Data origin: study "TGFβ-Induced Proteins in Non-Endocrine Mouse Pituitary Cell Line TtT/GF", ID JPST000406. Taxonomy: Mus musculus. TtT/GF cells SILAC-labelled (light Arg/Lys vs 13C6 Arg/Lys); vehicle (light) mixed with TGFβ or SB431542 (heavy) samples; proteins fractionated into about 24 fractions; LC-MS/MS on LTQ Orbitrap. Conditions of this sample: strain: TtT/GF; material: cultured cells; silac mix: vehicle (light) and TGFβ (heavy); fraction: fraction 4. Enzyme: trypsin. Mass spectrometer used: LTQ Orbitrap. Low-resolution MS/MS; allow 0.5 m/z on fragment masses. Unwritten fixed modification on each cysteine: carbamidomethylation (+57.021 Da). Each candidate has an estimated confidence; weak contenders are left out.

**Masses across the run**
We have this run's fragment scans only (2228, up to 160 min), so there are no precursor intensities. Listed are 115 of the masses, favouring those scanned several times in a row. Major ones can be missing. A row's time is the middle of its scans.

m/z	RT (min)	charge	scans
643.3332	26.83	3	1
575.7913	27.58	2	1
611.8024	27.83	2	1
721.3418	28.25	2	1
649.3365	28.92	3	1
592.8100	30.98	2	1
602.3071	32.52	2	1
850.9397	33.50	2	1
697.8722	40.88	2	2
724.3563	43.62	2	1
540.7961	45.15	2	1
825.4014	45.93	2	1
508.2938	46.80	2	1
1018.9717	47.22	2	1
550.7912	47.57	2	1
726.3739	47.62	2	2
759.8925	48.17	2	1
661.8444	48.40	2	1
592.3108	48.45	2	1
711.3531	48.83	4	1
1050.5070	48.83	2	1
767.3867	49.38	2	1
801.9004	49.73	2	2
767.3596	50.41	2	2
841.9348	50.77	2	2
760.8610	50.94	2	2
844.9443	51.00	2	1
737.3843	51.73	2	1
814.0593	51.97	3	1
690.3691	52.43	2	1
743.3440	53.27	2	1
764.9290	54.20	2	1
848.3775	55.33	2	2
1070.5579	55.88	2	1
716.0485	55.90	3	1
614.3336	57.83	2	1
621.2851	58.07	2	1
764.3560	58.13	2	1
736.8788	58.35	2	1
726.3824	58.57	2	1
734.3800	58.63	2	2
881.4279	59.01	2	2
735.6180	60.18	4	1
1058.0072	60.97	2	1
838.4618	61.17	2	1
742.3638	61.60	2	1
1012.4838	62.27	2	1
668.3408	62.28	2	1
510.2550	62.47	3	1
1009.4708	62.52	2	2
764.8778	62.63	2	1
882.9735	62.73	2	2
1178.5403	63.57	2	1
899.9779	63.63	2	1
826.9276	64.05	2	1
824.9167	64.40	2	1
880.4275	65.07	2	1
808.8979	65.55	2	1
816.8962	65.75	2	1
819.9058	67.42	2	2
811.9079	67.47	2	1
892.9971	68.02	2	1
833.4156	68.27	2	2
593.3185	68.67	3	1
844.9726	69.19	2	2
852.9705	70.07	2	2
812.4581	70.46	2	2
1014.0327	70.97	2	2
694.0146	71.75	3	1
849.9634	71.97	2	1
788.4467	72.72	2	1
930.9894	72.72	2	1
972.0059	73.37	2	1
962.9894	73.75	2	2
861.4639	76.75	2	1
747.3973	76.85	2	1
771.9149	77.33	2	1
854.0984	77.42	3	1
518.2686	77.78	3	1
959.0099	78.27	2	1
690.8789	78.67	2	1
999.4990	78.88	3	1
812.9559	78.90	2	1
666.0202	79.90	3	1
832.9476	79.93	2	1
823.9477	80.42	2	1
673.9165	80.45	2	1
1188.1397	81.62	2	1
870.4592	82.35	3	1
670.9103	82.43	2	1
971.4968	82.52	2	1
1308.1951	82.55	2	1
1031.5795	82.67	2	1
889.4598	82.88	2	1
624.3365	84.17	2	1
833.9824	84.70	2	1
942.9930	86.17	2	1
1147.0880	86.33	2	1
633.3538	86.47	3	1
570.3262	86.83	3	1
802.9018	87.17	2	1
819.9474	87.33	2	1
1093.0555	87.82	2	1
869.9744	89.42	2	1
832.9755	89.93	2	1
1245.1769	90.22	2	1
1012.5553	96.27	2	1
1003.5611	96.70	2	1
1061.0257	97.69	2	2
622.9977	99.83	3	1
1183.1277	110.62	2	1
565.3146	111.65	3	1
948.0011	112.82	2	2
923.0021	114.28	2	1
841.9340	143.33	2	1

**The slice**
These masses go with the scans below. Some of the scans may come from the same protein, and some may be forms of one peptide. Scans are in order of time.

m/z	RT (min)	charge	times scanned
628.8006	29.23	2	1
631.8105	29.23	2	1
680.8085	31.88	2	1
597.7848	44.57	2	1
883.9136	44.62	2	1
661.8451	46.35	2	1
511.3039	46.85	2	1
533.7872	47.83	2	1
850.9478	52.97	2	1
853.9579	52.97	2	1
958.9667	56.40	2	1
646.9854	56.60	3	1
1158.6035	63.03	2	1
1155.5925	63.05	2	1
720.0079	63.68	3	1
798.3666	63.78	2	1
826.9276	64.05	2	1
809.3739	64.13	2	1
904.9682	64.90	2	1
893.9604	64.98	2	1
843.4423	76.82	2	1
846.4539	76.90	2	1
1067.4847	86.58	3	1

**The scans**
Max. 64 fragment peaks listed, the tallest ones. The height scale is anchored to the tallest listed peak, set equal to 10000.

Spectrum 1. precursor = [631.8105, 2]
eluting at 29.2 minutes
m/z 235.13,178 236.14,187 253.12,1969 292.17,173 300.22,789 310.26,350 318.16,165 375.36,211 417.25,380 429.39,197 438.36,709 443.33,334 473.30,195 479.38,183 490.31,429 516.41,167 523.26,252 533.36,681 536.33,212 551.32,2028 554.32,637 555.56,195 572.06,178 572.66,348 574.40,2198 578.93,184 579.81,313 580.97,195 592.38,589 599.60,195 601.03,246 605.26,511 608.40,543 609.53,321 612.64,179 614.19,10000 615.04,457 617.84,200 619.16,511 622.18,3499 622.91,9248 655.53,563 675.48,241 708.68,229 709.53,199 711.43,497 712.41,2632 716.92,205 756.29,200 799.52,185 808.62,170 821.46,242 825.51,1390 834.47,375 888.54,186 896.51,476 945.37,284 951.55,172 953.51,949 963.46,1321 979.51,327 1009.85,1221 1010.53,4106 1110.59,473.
Best candidate: DHGGALGPEEFK[+6.0201] [almost certain, 99%]
Marked peaks:
  300.22 y(2)
  655.53 y(5)
  712.41 y(6)
  825.51 y(7)
  896.51 y(8)
  953.51 y(9)
  1010.53 y(10)
  574.40 y(11)++
  253.12 b(2)
  310.26 b(3)
  438.36 b(5)
  551.32 b(6)
  608.40 b(7)
  834.47 b(9)
  963.46 b(10)
  1110.59 b(11)
  235.13 b(2)-H2O
  292.17 b(3)-H2O
  533.36 b(6)-H2O
  945.37 b(10)-H2O
  523.26 a(6)
  622.91 precursor-H2O++

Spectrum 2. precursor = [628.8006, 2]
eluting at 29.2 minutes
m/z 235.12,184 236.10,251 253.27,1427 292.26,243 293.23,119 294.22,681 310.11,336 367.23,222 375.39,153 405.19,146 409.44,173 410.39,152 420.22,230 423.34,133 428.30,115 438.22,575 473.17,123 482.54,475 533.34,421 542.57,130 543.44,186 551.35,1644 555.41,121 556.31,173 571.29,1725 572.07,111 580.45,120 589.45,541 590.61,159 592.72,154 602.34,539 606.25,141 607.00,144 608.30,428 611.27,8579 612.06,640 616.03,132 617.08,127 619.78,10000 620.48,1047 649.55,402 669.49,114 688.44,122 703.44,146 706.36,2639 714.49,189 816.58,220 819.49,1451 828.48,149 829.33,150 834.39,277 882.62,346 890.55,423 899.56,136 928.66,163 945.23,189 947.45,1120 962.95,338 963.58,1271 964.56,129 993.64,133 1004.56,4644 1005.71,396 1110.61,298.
Against scan 1, this peptide measures about 6.02 Da lighter. The peaks in common include scan 1's b(2), b(3), b(5), b(6), b(7), b(9), b(10) and b(11). Shifted by that mass: scan 1's y(2) to 294.22, y(5) to 649.55, y(6) to 706.36, y(7) to 819.49, y(8) to 890.55.
Best candidate: DHGGALGPEEFK [almost certain, 99%]
Marked peaks:
  294.22 y(2)
  649.55 y(5)
  706.36 y(6)
  819.49 y(7)
  890.55 y(8)
  947.45 y(9)
  1004.56 y(10)
  571.29 y(11)++
  253.27 b(2)
  310.11 b(3)
  367.23 b(4)
  438.22 b(5)
  551.35 b(6)
  608.30 b(7)
  834.39 b(9)
  963.58 b(10)
  1110.61 b(11)
  236.10 b(2)-NH3
  292.26 b(3)-H2O
  420.22 b(5)-H2O
  533.34 b(6)-H2O
  619.78 precursor-H2O++
  964.56 b(10) isotope
  1005.71 y(10) isotope

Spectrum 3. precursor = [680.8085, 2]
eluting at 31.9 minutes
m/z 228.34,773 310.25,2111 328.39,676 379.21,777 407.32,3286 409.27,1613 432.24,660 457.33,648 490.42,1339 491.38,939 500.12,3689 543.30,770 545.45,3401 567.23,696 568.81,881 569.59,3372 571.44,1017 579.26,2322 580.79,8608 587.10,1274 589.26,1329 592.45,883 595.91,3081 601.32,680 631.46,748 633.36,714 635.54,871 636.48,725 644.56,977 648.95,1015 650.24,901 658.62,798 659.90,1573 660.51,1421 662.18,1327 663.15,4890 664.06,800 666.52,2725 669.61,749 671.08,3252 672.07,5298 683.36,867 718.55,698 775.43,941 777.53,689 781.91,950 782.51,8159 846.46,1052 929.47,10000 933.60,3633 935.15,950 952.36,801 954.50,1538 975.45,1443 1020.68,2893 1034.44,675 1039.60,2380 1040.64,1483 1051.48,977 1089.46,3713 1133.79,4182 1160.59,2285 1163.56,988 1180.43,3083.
Best candidate: AEACFVNCVER[+6.0201] [almost certain, 99%]
Marked peaks:
  310.25 y(2)
  409.27 y(3)
  683.36 y(5)
  782.51 y(6)
  929.47 y(7)
  1089.46 y(8)
  545.45 y(8)++
  1160.59 y(9)
  580.79 y(9)++
  432.24 b(4)
  579.26 b(5)
  952.36 b(8)
  1051.48 b(9)
  1180.43 b(10)
  775.43 b(7)-NH3
  1034.44 b(9)-NH3
  1163.56 b(10)-NH3
  672.07 precursor-H2O++

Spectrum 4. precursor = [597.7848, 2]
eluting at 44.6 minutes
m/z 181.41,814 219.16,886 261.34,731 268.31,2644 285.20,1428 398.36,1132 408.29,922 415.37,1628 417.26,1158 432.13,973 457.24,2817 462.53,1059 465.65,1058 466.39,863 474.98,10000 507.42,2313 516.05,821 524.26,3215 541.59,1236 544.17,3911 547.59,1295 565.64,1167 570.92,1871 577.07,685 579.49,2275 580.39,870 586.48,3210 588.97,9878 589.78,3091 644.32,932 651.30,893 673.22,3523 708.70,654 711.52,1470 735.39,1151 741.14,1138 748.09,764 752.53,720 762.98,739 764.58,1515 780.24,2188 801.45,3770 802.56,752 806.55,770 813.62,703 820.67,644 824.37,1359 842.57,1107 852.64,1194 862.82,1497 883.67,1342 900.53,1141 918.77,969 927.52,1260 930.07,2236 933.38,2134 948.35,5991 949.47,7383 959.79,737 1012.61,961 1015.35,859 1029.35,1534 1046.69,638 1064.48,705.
Best candidate: FVM[+15.9949]QEEFSR[+6.0201] [almost certain, 99%]
Marked peaks:
  544.17 y(4)
  673.22 y(5)
  801.45 y(6)
  948.35 y(7)
  474.98 y(7)++
  524.26 y(8)++
  651.30 b(5)
  780.24 b(6)
  219.16 a(2)
  588.97 precursor-H2O++
  802.56 y(6) isotope

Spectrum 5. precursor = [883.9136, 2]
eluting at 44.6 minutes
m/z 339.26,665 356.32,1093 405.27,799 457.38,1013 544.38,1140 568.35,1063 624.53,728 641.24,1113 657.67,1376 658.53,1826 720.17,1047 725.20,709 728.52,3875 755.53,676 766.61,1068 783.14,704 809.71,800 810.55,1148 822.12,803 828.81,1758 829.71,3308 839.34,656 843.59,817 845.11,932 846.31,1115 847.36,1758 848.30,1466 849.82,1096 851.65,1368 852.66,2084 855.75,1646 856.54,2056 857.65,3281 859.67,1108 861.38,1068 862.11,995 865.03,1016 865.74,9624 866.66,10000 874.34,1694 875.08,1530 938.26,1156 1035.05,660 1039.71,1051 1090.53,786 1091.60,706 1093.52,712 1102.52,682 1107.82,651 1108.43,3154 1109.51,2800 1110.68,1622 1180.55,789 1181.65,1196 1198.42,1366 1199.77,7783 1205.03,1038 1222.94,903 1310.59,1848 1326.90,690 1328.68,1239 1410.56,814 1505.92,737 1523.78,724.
Best candidate: FYQEPSGETPSSLYR[+6.0201] [highly likely, 90%]
Marked peaks:
  457.38 y(3)
  544.38 y(4)
  728.52 y(6)
  829.71 y(7)
  1102.52 y(10)
  1199.77 y(11)
  1328.68 y(12)
  810.55 y(14)++
  568.35 b(4)
  938.26 b(8)
  1039.71 b(9)
  1310.59 b(12)
  1181.65 y(11)-H2O
  875.08 precursor-H2O++

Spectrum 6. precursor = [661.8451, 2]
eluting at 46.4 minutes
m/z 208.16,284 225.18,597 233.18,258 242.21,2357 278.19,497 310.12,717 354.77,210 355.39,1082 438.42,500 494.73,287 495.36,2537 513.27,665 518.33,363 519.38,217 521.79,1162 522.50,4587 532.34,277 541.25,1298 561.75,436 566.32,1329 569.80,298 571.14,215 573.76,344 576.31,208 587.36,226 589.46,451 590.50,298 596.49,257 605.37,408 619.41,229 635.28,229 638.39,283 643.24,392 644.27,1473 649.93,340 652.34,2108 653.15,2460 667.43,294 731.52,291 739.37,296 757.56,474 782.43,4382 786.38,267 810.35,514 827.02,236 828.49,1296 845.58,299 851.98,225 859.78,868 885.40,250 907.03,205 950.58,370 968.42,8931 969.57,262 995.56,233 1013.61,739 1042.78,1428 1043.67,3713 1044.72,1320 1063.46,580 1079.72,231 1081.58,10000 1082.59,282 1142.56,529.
Best candidate: LQIWDTAGQER[+6.0201] [about even, 45%]; or LQLWDTAGQER[+6.0201] [about even, 45%]
The I/L forms fit the peaks equally well.
Marked peaks (first sequence):
  310.12 y(2)
  438.42 y(3)
  495.36 y(4)
  566.32 y(5)
  667.43 y(6)
  782.43 y(7)
  968.42 y(8)
  1081.58 y(9)
  605.37 y(10)++
  242.21 b(2)
  355.39 b(3)
  757.56 b(6)
  828.49 b(7)
  885.40 b(8)
  1013.61 b(9)
  1142.56 b(10)
  950.58 y(8)-H2O
  225.18 b(2)-NH3
  638.39 b(5)-H2O
  739.37 b(6)-H2O
  995.56 b(9)-H2O
  513.27 a(4)
  541.25 b(4) or y(9)++
  653.15 precursor-H2O++
  969.57 y(8) isotope
  1082.59 y(9) isotope

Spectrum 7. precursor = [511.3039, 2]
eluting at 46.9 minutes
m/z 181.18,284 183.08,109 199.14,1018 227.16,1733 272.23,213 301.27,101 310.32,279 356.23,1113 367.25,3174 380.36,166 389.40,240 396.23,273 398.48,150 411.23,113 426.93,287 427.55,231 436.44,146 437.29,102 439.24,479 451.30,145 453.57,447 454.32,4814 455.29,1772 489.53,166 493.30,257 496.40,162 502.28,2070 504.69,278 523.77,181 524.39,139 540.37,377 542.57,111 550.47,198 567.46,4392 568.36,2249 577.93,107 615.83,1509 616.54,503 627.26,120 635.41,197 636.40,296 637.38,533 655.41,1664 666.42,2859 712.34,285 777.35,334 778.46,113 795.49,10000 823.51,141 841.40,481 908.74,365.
Best candidate: LLEVLSGER[+6.0201] [about even, 50%]; or LLEVISGER[+6.0201] [about even, 50%]
The I/L forms fit the peaks equally well.
Marked peaks (first sequence):
  181.18 y(1)
  310.32 y(2)
  367.25 y(3)
  454.32 y(4)
  567.46 y(5)
  666.42 y(6)
  795.49 y(7)
  227.16 b(2)
  356.23 b(3)
  655.41 b(6)
  712.34 b(7)
  841.40 b(8)
  777.35 y(7)-H2O
  637.38 b(6)-H2O
  199.14 a(2)
  540.37 a(5)
  502.28 precursor-H2O++

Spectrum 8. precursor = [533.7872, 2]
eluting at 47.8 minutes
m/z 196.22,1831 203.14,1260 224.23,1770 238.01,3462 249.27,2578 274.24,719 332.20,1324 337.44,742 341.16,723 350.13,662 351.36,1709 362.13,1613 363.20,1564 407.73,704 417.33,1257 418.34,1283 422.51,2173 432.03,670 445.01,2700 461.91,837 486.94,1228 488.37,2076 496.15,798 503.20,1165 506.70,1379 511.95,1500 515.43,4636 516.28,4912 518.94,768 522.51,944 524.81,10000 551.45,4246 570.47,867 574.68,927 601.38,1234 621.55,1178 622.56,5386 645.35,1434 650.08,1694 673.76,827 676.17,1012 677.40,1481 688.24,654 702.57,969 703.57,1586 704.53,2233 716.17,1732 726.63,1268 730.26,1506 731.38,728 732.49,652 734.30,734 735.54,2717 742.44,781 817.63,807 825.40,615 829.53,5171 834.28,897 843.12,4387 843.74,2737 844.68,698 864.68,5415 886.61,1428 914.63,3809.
Best candidate: AMEIAEALGR[+6.0201] [almost certain, 99%]
Marked peaks:
  238.01 y(2)
  351.36 y(3)
  422.51 y(4)
  551.45 y(5)
  622.56 y(6)
  735.54 y(7)
  864.68 y(8)
  203.14 b(2)
  332.20 b(3)
  516.28 b(5)
  645.35 b(6)
  829.53 b(8)
  886.61 b(9)
  417.33 a(4)
  524.81 precursor-H2O++

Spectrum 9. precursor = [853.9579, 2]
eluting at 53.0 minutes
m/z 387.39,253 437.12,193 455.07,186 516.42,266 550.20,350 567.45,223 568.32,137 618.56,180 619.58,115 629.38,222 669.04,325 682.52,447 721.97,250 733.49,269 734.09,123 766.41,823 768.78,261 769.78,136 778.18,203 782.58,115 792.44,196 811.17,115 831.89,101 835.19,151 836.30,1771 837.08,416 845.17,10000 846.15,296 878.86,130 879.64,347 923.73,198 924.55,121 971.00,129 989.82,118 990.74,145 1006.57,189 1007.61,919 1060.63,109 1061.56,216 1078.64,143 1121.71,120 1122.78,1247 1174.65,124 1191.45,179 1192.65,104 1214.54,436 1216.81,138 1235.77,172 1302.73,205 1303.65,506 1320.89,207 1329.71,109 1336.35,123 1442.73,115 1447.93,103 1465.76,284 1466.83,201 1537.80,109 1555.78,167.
Best candidate: QLETIDQLHLEYAK[+6.0201] [almost certain, 99%]
Marked peaks:
  387.39 y(3)
  516.42 y(4)
  629.38 y(5)
  766.41 y(6)
  879.64 y(7)
  1007.61 y(8)
  1122.78 y(9)
  669.04 y(11)++
  1320.89 b(11)
  778.18 b(13)++
  567.45 b(5)-H2O
  682.52 b(6)-H2O
  1061.56 b(9)-NH3
  1302.73 b(11)-H2O
  1303.65 b(11)-NH3
  845.17 precursor-H2O++

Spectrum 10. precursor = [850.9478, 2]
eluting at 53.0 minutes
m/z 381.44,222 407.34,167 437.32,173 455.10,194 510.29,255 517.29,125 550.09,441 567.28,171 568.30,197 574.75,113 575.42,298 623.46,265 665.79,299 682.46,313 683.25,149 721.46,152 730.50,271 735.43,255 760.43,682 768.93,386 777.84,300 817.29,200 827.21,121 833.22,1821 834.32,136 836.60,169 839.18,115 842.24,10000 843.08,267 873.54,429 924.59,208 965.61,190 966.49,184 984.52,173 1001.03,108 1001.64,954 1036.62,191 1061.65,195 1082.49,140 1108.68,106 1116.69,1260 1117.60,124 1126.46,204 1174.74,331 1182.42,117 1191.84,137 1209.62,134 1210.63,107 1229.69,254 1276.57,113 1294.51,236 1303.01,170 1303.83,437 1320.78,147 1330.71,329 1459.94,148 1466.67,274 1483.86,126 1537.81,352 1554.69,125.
Compared with scan 9, the neutral mass is about 6.02 Da lighter. Shifted by that mass: scan 9's y(3) to 381.44, y(4) to 510.29, y(5) to 623.46, y(6) to 760.43, y(7) to 873.54.
Best candidate: QLETIDQLHLEYAK [almost certain, 99%]
Marked peaks:
  381.44 y(3)
  510.29 y(4)
  623.46 y(5)
  760.43 y(6)
  873.54 y(7)
  1001.64 y(8)
  1116.69 y(9)
  1229.69 y(10)
  1330.71 y(11)
  730.50 y(12)++
  682.46 b(6)-H2O
  924.59 b(8)-NH3
  1174.74 b(10)-NH3
  1303.83 b(11)-NH3
  1466.67 b(12)-NH3
  1537.81 b(13)-NH3
  842.24 precursor-H2O++
  1117.60 y(9) isotope

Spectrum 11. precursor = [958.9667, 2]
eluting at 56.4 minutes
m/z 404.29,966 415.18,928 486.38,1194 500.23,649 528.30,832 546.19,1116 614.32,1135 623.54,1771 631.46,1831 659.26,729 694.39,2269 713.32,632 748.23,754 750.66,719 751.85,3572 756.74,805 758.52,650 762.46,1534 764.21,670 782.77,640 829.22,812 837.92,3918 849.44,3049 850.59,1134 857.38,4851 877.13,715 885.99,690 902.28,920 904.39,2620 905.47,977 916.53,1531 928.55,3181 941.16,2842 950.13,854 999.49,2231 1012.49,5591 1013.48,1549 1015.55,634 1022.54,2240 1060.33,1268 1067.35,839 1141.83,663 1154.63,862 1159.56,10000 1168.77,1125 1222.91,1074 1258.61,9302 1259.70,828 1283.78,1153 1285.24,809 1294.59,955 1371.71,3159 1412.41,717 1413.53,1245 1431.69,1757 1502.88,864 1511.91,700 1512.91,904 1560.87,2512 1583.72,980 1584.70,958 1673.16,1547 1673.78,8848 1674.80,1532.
Best candidate: IEGDMIVCAAYAHELPK [almost certain, 99%]
Marked peaks:
  486.38 y(4)
  623.54 y(5)
  694.39 y(6)
  857.38 y(7)
  928.55 y(8)
  999.49 y(9)
  500.23 y(9)++
  1159.56 y(10)
  1258.61 y(11)
  1371.71 y(12)
  1502.88 y(13)
  751.85 y(13)++
  1674.80 y(15)
  837.92 y(15)++
  415.18 b(4)
  546.19 b(5)
  659.26 b(6)
  758.52 b(7)
  1294.59 b(12)
  1431.69 b(13)
  1673.78 b(15)
  885.99 b(16)++
  528.30 b(5)-H2O
  950.13 precursor-H2O++
  1259.70 y(11) isotope

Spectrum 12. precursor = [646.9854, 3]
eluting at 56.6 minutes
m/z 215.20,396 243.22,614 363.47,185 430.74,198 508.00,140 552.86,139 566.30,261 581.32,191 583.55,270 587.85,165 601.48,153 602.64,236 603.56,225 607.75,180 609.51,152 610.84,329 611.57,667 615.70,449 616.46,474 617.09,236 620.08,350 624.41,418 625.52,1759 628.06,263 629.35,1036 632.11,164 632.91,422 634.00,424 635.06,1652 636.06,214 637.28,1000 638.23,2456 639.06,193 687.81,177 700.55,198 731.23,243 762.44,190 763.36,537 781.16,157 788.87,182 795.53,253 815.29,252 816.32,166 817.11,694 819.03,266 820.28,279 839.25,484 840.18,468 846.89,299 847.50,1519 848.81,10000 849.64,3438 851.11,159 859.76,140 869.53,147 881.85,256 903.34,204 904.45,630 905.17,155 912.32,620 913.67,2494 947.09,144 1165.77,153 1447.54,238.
Best candidate: IEGDM[+15.9949]IVCAAYAHELPK[+6.0201] [almost certain, 99%]
Marked peaks:
  629.35 y(5)
  583.55 y(10)++
  632.91 y(11)++
  820.28 y(14)++
  848.81 y(15)++
  913.67 y(16)++
  243.22 b(2)
  1447.54 b(13)
  904.45 y(16)-H2O++
  215.20 a(2)

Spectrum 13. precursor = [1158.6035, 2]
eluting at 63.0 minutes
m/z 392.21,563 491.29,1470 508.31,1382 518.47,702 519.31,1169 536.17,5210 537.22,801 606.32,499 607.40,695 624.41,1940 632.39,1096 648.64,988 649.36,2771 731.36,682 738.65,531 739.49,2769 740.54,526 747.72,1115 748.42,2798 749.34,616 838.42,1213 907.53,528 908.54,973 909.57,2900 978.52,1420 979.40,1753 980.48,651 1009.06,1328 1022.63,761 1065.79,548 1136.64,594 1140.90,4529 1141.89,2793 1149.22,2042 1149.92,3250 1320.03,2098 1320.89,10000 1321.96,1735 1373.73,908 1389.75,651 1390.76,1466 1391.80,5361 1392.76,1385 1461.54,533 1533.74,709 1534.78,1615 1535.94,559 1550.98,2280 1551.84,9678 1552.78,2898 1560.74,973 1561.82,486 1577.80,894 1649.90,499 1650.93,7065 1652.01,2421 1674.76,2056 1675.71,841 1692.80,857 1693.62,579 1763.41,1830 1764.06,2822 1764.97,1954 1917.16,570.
Best candidate: QGNGPVLVCAPSNIAVDQLTEK[+6.0201] [almost certain, 99%]
Marked peaks:
  624.41 y(5)
  739.49 y(6)
  838.42 y(7)
  909.57 y(8)
  1022.63 y(9)
  1136.64 y(10)
  1320.89 y(12)
  1391.80 y(13)
  1551.84 y(14)
  1650.93 y(15)
  1764.06 y(16)
  1009.06 y(19)++
  1577.80 b(16)
  1692.80 b(17)
  606.32 y(5)-H2O
  607.40 y(5)-NH3
  1373.73 y(13)-H2O
  1533.74 y(14)-H2O
  1534.78 y(14)-NH3
  536.17 b(6)-NH3
  649.36 b(7)-NH3
  748.42 b(8)-NH3
  907.53 b(9)-H2O
  908.54 b(9)-NH3
  978.52 b(10)-H2O
  979.40 b(10)-NH3
  1389.75 b(14)-H2O
  1390.76 b(14)-NH3
  1917.16 b(19)-NH3
  1149.92 precursor-H2O++
  537.22 b(6)-NH3 isotope
  740.54 y(6) isotope
  749.34 b(8)-NH3 isotope
  980.48 b(10)-NH3 isotope
  1321.96 y(12) isotope
  1392.76 y(13) isotope
  1535.94 y(14)-NH3 isotope
  1552.78 y(14) isotope
  1652.01 y(15) isotope
  1693.62 b(17) isotope
  1764.97 y(16) isotope

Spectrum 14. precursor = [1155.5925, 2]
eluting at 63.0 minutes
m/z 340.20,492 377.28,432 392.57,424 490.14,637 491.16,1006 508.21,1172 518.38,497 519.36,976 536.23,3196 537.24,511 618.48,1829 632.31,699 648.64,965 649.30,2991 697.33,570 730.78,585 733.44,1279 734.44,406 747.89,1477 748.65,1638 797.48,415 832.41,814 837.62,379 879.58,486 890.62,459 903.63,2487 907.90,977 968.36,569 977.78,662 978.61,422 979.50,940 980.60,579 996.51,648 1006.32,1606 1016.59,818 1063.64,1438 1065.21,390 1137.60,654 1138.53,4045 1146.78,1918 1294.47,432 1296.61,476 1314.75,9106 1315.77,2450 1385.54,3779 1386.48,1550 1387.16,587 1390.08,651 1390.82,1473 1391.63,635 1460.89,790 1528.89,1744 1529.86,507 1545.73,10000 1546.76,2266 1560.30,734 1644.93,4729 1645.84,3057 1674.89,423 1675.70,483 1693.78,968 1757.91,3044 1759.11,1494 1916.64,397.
Compared with scan 13, this peptide measures about 6.02 Da lighter. Shifted by that mass: that scan's y(5) to 618.48, y(6) to 733.44, y(7) to 832.41, y(8) to 903.63, y(9) to 1016.59.
Best candidate: QGNGPVLVCAPSNIAVDQLTEK [almost certain, 99%]
Marked peaks:
  377.28 y(3)
  490.14 y(4)
  618.48 y(5)
  733.44 y(6)
  832.41 y(7)
  903.63 y(8)
  1016.59 y(9)
  1314.75 y(12)
  1385.54 y(13)
  1545.73 y(14)
  1644.93 y(15)
  1757.91 y(16)
  879.58 y(16)++
  977.78 y(18)++
  1006.32 y(19)++
  996.51 b(10)
  1294.47 b(13)
  1296.61 y(12)-H2O
  1528.89 y(14)-NH3
  340.20 b(4)-NH3
  536.23 b(6)-NH3
  649.30 b(7)-NH3
  748.65 b(8)-NH3
  979.50 b(10)-NH3
  1390.82 b(14)-NH3
  1460.89 b(15)-H2O
  1674.89 b(17)-H2O
  1675.70 b(17)-NH3
  1146.78 precursor-H2O++
  537.24 b(6)-NH3 isotope
  734.44 y(6) isotope
  980.60 b(10)-NH3 isotope
  1315.77 y(12) isotope
  1386.48 y(13) isotope
  1391.63 b(14)-NH3 isotope
  1529.86 y(14)-NH3 isotope
  1546.76 y(14) isotope
  1645.84 y(15) isotope
  1759.11 y(16) isotope

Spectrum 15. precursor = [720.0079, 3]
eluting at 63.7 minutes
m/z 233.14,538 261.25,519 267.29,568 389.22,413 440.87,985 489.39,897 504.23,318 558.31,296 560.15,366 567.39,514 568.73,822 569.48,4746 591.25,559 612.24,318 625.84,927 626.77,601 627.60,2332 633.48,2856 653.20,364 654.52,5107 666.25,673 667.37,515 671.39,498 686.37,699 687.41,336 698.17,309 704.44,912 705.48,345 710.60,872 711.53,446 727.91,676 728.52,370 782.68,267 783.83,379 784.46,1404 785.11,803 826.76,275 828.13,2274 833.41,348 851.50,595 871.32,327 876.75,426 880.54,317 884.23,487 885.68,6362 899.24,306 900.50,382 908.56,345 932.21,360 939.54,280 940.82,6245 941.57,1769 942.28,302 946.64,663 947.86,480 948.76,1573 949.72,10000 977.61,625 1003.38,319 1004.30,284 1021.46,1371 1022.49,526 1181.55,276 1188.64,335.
Best candidate: FIQDSIFGLCPHMTEDNK[+6.0201] [almost certain, 99%]
Marked peaks:
  267.29 y(2)
  612.24 y(5)
  440.87 y(7)++
  977.61 y(8)
  489.39 y(8)++
  569.48 y(9)++
  625.84 y(10)++
  654.52 y(11)++
  727.91 y(12)++
  784.46 y(13)++
  828.13 y(14)++
  885.68 y(15)++
  949.72 y(16)++
  633.48 y(16)+++
  261.25 b(2)
  389.22 b(3)
  504.23 b(4)
  704.44 b(6)
  851.50 b(7)
  908.56 b(8)
  1021.46 b(9)
  1181.55 b(10)
  946.64 b(16)++
  627.60 y(16)-H2O+++
  686.37 b(6)-H2O
  833.41 b(7)-H2O
  233.14 a(2)
  705.48 b(6) isotope
  1022.49 b(9) isotope

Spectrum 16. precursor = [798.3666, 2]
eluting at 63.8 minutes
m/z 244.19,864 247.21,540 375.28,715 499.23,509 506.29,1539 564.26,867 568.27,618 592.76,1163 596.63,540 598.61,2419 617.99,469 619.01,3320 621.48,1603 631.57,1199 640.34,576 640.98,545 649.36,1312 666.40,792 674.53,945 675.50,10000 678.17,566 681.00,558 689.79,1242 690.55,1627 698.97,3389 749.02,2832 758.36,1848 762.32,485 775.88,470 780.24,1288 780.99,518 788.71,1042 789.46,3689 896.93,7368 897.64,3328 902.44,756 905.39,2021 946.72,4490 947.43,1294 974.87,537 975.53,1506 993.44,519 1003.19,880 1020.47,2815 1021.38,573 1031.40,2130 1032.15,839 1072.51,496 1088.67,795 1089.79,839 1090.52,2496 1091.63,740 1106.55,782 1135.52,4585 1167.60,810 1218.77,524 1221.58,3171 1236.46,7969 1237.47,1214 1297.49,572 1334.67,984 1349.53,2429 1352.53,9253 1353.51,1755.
Best candidate: VFITDDFHDMMPK [almost certain, 99%]
Marked peaks:
  244.19 y(2)
  375.28 y(3)
  506.29 y(4)
  621.48 y(5)
  758.36 y(6)
  905.39 y(7)
  1020.47 y(8)
  1135.52 y(9)
  568.27 y(9)++
  1236.46 y(10)
  619.01 y(10)++
  1349.53 y(11)
  675.50 y(11)++
  749.02 y(12)++
  247.21 b(2)
  975.53 b(8)
  1090.52 b(9)
  1221.58 b(10)
  1352.53 b(11)
  666.40 y(11)-H2O++
  1072.51 b(9)-H2O
  1334.67 b(11)-H2O
  789.46 precursor-H2O++
  1021.38 y(8) isotope
  1091.63 b(9) isotope
  1237.47 y(10) isotope
  1353.51 b(11) isotope

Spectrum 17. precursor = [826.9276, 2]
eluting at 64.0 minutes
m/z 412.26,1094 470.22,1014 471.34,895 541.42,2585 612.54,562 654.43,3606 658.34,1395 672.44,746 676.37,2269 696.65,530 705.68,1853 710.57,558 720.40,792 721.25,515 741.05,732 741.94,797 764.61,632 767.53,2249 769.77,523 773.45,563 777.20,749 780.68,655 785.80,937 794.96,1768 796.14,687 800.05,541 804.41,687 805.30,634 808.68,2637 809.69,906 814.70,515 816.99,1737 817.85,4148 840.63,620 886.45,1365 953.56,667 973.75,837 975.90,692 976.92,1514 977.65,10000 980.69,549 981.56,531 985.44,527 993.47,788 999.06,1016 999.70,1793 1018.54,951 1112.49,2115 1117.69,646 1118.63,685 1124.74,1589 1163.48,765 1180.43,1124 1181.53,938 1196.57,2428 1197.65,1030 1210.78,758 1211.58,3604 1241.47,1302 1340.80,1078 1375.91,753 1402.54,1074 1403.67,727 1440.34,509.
Best candidate: VAAAESM[+15.9949]PLLLECAR[+6.0201] [almost certain, 99%]
Marked peaks:
  412.26 y(3)
  541.42 y(4)
  654.43 y(5)
  767.53 y(6)
  977.65 y(8)
  1124.74 y(9)
  1211.58 y(10)
  1340.80 y(11)
  741.94 y(13)++
  676.37 b(7)
  773.45 b(8)
  886.45 b(9)
  999.70 b(10)
  1112.49 b(11)
  658.34 b(7)-H2O
  817.85 precursor-H2O++

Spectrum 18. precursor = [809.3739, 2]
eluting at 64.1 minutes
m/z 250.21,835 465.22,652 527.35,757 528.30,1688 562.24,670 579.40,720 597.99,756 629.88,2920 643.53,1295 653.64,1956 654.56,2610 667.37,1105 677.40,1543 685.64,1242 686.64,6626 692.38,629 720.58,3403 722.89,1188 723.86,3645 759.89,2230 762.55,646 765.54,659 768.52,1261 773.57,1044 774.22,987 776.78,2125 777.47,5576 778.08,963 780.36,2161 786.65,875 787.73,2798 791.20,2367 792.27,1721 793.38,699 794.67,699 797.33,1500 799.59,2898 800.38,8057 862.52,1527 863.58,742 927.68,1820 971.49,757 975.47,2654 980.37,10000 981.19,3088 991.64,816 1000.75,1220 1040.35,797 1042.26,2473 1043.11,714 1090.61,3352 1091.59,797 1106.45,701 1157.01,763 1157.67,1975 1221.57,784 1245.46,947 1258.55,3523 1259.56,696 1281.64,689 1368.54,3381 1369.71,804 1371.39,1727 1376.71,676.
Relative to scan 16, the neutral mass is about 22.01 Da heavier. Shared peaks include that scan's b(8), b(9) and b(10). Moved by the same mass: that scan's y(4) to 528.30, y(5) to 643.53, y(6) to 780.36, y(8) to 1042.26, y(9) to 1157.67.
Best candidate: VFITDDFHDMM[+15.9949]PK[+6.0201] [highly likely, 85%]; or VFITDDFHDM[+15.9949]MPK[+6.0201] [less likely, 10%]
The site of the modification is ambiguous.
Marked peaks (first sequence):
  250.21 y(2)
  528.30 y(4)
  643.53 y(5)
  780.36 y(6)
  1042.26 y(8)
  1157.67 y(9)
  579.40 y(9)++
  1258.55 y(10)
  629.88 y(10)++
  1371.39 y(11)
  686.64 y(11)++
  759.89 y(12)++
  975.47 b(8)
  1090.61 b(9)
  1221.57 b(10)
  1368.54 b(11)
  762.55 y(6)-H2O
  800.38 precursor-H2O++
  1043.11 y(8) isotope
  1091.59 b(9) isotope
  1259.56 y(10) isotope
  1369.71 b(11) isotope

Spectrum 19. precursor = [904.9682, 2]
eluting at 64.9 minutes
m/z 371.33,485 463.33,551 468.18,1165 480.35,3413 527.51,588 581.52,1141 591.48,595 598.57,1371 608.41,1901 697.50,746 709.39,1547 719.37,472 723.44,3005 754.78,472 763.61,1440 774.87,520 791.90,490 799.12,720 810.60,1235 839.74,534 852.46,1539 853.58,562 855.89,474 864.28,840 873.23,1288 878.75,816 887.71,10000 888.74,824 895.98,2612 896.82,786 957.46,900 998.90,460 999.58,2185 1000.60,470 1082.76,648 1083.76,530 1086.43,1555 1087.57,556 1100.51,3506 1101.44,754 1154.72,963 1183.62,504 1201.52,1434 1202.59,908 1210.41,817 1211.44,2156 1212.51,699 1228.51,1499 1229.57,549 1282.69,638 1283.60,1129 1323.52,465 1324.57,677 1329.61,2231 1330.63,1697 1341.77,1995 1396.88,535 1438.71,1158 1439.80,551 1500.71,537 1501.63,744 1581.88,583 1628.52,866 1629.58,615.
Best candidate: VIAALLQTM[+15.9949]EDQGNQR[+6.0201] [almost certain, 99%]
Marked peaks:
  480.35 y(4)
  608.41 y(5)
  723.44 y(6)
  852.46 y(7)
  999.58 y(8)
  1100.51 y(9)
  1228.51 y(10)
  1341.77 y(11)
  763.61 y(13)++
  799.12 y(14)++
  468.18 b(5)
  581.52 b(6)
  709.39 b(7)
  810.60 b(8)
  957.46 b(9)
  1086.43 b(10)
  1201.52 b(11)
  1329.61 b(12)
  1500.71 b(14)
  463.33 y(4)-NH3
  591.48 y(5)-NH3
  1211.44 y(10)-NH3
  1323.52 y(11)-H2O
  1324.57 y(11)-NH3
  1183.62 b(11)-H2O
  895.98 precursor-H2O++
  853.58 y(7) isotope
  1000.60 y(8) isotope
  1087.57 b(10) isotope
  1101.44 y(9) isotope
  1202.59 b(11) isotope
  1212.51 y(10)-NH3 isotope
  1229.57 y(10) isotope
  1330.63 b(12) isotope

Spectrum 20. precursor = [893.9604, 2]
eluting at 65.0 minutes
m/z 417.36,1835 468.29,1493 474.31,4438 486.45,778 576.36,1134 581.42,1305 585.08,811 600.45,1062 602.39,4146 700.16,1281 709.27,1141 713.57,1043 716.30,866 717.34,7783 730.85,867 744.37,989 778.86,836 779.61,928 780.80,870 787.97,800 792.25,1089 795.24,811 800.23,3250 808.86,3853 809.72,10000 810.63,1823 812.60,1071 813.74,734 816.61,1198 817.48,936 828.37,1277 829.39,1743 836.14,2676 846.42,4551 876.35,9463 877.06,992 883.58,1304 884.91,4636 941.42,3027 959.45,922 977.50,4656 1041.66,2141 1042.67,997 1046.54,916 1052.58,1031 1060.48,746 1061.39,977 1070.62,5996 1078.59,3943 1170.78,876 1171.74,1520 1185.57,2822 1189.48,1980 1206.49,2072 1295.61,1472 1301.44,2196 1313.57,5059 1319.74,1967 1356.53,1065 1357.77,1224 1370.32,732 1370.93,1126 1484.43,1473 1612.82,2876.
Against scan 19, this peptide measures about 22.02 Da lighter. The peaks in common include that scan's b(5), b(6) and b(7). Shifted by that mass, divided by the ion's charge: that scan's y(8) to 977.50, y(9) to 1078.59, y(10) to 1206.49, y(11) to 1319.74, y(14)++ to 787.97.
Best candidate: VIAALLQTMEDQGNQR [almost certain, 99%]
Marked peaks:
  417.36 y(3)
  474.31 y(4)
  602.39 y(5)
  717.34 y(6)
  846.42 y(7)
  977.50 y(8)
  1078.59 y(9)
  1206.49 y(10)
  1319.74 y(11)
  787.97 y(14)++
  468.29 b(5)
  581.42 b(6)
  709.27 b(7)
  941.42 b(9)
  1070.62 b(10)
  1185.57 b(11)
  1313.57 b(12)
  1370.93 b(13)
  1612.82 b(15)
  828.37 y(7)-H2O
  829.39 y(7)-NH3
  959.45 y(8)-H2O
  1060.48 y(9)-H2O
  1061.39 y(9)-NH3
  1189.48 y(10)-NH3
  1052.58 b(10)-H2O
  1295.61 b(12)-H2O
  884.91 precursor-H2O++

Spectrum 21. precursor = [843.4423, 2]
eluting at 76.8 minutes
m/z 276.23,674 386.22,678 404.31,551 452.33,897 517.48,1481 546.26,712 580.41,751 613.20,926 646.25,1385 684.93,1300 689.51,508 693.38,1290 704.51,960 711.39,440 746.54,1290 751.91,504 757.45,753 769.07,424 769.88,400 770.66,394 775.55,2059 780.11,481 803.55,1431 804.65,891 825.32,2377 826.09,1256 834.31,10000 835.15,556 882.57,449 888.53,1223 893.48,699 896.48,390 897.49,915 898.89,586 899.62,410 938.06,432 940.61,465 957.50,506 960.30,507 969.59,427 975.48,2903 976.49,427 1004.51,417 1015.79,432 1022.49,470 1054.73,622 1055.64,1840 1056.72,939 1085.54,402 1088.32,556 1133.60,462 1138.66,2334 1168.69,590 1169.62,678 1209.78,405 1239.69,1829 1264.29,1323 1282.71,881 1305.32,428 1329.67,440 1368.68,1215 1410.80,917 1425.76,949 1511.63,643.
Best candidate: IFSVTYSLEELQTR [almost certain, 99%]
Marked peaks:
  276.23 y(2)
  404.31 y(3)
  517.48 y(4)
  646.25 y(5)
  775.55 y(6)
  888.53 y(7)
  975.48 y(8)
  1138.66 y(9)
  1239.69 y(10)
  1425.76 y(12)
  711.39 b(6)
  1169.62 b(10)
  1282.71 b(11)
  1410.80 b(12)
  386.22 y(3)-H2O
  757.45 y(6)-H2O
  957.50 y(8)-H2O
  704.51 y(12)-H2O++
  693.38 b(6)-H2O
  893.48 b(8)-H2O
  1022.49 b(9)-H2O
  834.31 precursor-H2O++
  976.49 y(8) isotope

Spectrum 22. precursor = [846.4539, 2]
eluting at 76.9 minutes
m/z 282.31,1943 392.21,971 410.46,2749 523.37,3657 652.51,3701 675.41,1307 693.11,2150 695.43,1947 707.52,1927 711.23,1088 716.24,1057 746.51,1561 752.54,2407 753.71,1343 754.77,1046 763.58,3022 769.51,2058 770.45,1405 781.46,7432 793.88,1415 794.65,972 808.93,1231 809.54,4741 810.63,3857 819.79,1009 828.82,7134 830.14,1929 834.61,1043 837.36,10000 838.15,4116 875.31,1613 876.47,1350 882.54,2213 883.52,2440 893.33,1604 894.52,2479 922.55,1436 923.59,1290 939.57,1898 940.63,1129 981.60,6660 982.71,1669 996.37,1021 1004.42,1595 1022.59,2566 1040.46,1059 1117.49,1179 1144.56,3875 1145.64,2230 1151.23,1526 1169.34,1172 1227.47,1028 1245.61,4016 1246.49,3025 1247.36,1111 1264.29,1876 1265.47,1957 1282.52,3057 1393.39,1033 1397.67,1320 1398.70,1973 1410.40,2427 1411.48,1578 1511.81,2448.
Against scan 21, the neutral mass is about 6.02 Da heavier. Shared peaks include that scan's b(6) and b(11). Shifted by that mass: that scan's y(2) to 282.31, y(3) to 410.46, y(4) to 523.37, y(5) to 652.51, y(6) to 781.46.
Best candidate: IFSVTYSLEELQTR[+6.0201] [almost certain, 99%]
Marked peaks:
  282.31 y(2)
  410.46 y(3)
  523.37 y(4)
  652.51 y(5)
  781.46 y(6)
  894.52 y(7)
  981.60 y(8)
  1144.56 y(9)
  1245.61 y(10)
  711.23 b(6)
  1040.46 b(9)
  1282.52 b(11)
  1511.81 b(13)
  392.21 y(3)-H2O
  1022.59 b(9)-H2O
  837.36 precursor-H2O++
  982.71 y(8) isotope
  1145.64 y(9) isotope
  1246.49 y(10) isotope

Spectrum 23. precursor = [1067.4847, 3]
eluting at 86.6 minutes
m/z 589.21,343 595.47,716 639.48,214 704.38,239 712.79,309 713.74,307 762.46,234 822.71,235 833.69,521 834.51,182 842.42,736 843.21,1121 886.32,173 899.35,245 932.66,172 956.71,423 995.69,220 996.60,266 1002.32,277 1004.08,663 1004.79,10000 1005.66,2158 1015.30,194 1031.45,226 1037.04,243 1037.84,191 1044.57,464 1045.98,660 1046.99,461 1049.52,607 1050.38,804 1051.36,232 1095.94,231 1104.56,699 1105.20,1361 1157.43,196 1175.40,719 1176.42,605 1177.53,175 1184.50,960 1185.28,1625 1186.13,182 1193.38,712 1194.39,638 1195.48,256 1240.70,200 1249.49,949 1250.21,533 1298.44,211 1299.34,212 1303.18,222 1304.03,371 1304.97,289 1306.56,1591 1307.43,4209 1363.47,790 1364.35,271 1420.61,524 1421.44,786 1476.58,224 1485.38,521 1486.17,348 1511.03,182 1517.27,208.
Best candidate: ACEDIDECSLPNICVFGTCHNLPGLFR[+6.0201] [almost certain, 99%]
Marked peaks:
  595.47 y(5)
  762.46 y(13)++
  842.42 y(14)++
  1004.79 y(17)++
  1104.56 y(19)++
  1184.50 y(20)++
  1249.49 y(21)++
  1306.56 y(22)++
  1420.61 y(24)++
  1485.38 y(25)++
  589.21 b(5)
  704.38 b(6)
  1193.38 b(10)
  1194.39 b(10) isotope

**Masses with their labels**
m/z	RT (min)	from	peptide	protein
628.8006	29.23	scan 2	DHGGALGPEEFK	Actn4
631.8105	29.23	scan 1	DHGGALGPEEFK[+6.0201]	Actn4
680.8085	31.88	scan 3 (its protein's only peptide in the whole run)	AEACFVNCVER[+6.0201]	Timm8a1 (rests on one peptide)
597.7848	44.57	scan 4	FVM[+15.9949]QEEFSR[+6.0201]	Pdia3
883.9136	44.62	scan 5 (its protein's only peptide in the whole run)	FYQEPSGETPSSLYR[+6.0201]	Thoc2 (rests on one peptide)
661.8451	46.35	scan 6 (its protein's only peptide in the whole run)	LQIWDTAGQER[+6.0201] (I or L uncertain)	Rab14 (or a close relative) (rests on one peptide)
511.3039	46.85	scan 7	LLEVLSGER[+6.0201] (I or L uncertain)	Actn4 (or a close relative)
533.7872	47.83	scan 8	AMEIAEALGR[+6.0201]	Ugt1a6 (or a close relative)
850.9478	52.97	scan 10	QLETIDQLHLEYAK	Actn4
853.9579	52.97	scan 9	QLETIDQLHLEYAK[+6.0201]	Actn4
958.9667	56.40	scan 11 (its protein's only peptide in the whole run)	IEGDMIVCAAYAHELPK	Rpl5 (rests on one peptide)
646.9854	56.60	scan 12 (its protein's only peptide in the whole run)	IEGDM[+15.9949]IVCAAYAHELPK[+6.0201]	Rpl5 (rests on one peptide)
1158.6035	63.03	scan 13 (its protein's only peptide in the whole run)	QGNGPVLVCAPSNIAVDQLTEK[+6.0201]	Upf1 (rests on one peptide)
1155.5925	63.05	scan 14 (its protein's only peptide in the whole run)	QGNGPVLVCAPSNIAVDQLTEK	Upf1 (rests on one peptide)
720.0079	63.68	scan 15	FIQDSIFGLCPHMTEDNK[+6.0201]	Pdia3
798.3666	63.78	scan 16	VFITDDFHDMMPK	Hsp90b1
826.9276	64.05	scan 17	VAAAESM[+15.9949]PLLLECAR[+6.0201]	Ipo5
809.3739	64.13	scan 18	VFITDDFHDMM[+15.9949]PK[+6.0201] (site uncertain)	Hsp90b1
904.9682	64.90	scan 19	VIAALLQTM[+15.9949]EDQGNQR[+6.0201]	Ipo5
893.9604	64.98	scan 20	VIAALLQTMEDQGNQR	Ipo5
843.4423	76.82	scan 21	IFSVTYSLEELQTR	Ugt1a6
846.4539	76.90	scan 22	IFSVTYSLEELQTR[+6.0201]	Ugt1a6
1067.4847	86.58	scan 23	ACEDIDECSLPNICVFGTCHNLPGLFR[+6.0201]	Fbn1

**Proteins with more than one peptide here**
- Scans 1, 2, 7, 9 and 10: 3 peptides of Alpha-actinin-4 (Actn4, P57780). These scans cover residues 88-96, 523-536 and 781-792 of its 912 residues. 1 of the peptides could also come from a close relative.
- Scans 4 and 15: 2 peptides of Protein disulfide-isomerase A3 (Pdia3, P27773). These scans cover residues 235-252 and 336-344 of its 505 residues.
- Scans 8, 21 and 22: 2 peptides of UDP-glucuronosyltransferase 1A6 (Ugt1a6, Q64435). These scans cover residues 77-90 and 317-326 of its 531 residues. 1 of the peptides could also come from a close relative.
- Scans 17, 19 and 20: 2 peptides of Importin-5 (Ipo5, Q8BKC5). These scans cover residues 442-457 and 721-735 of its 1097 residues.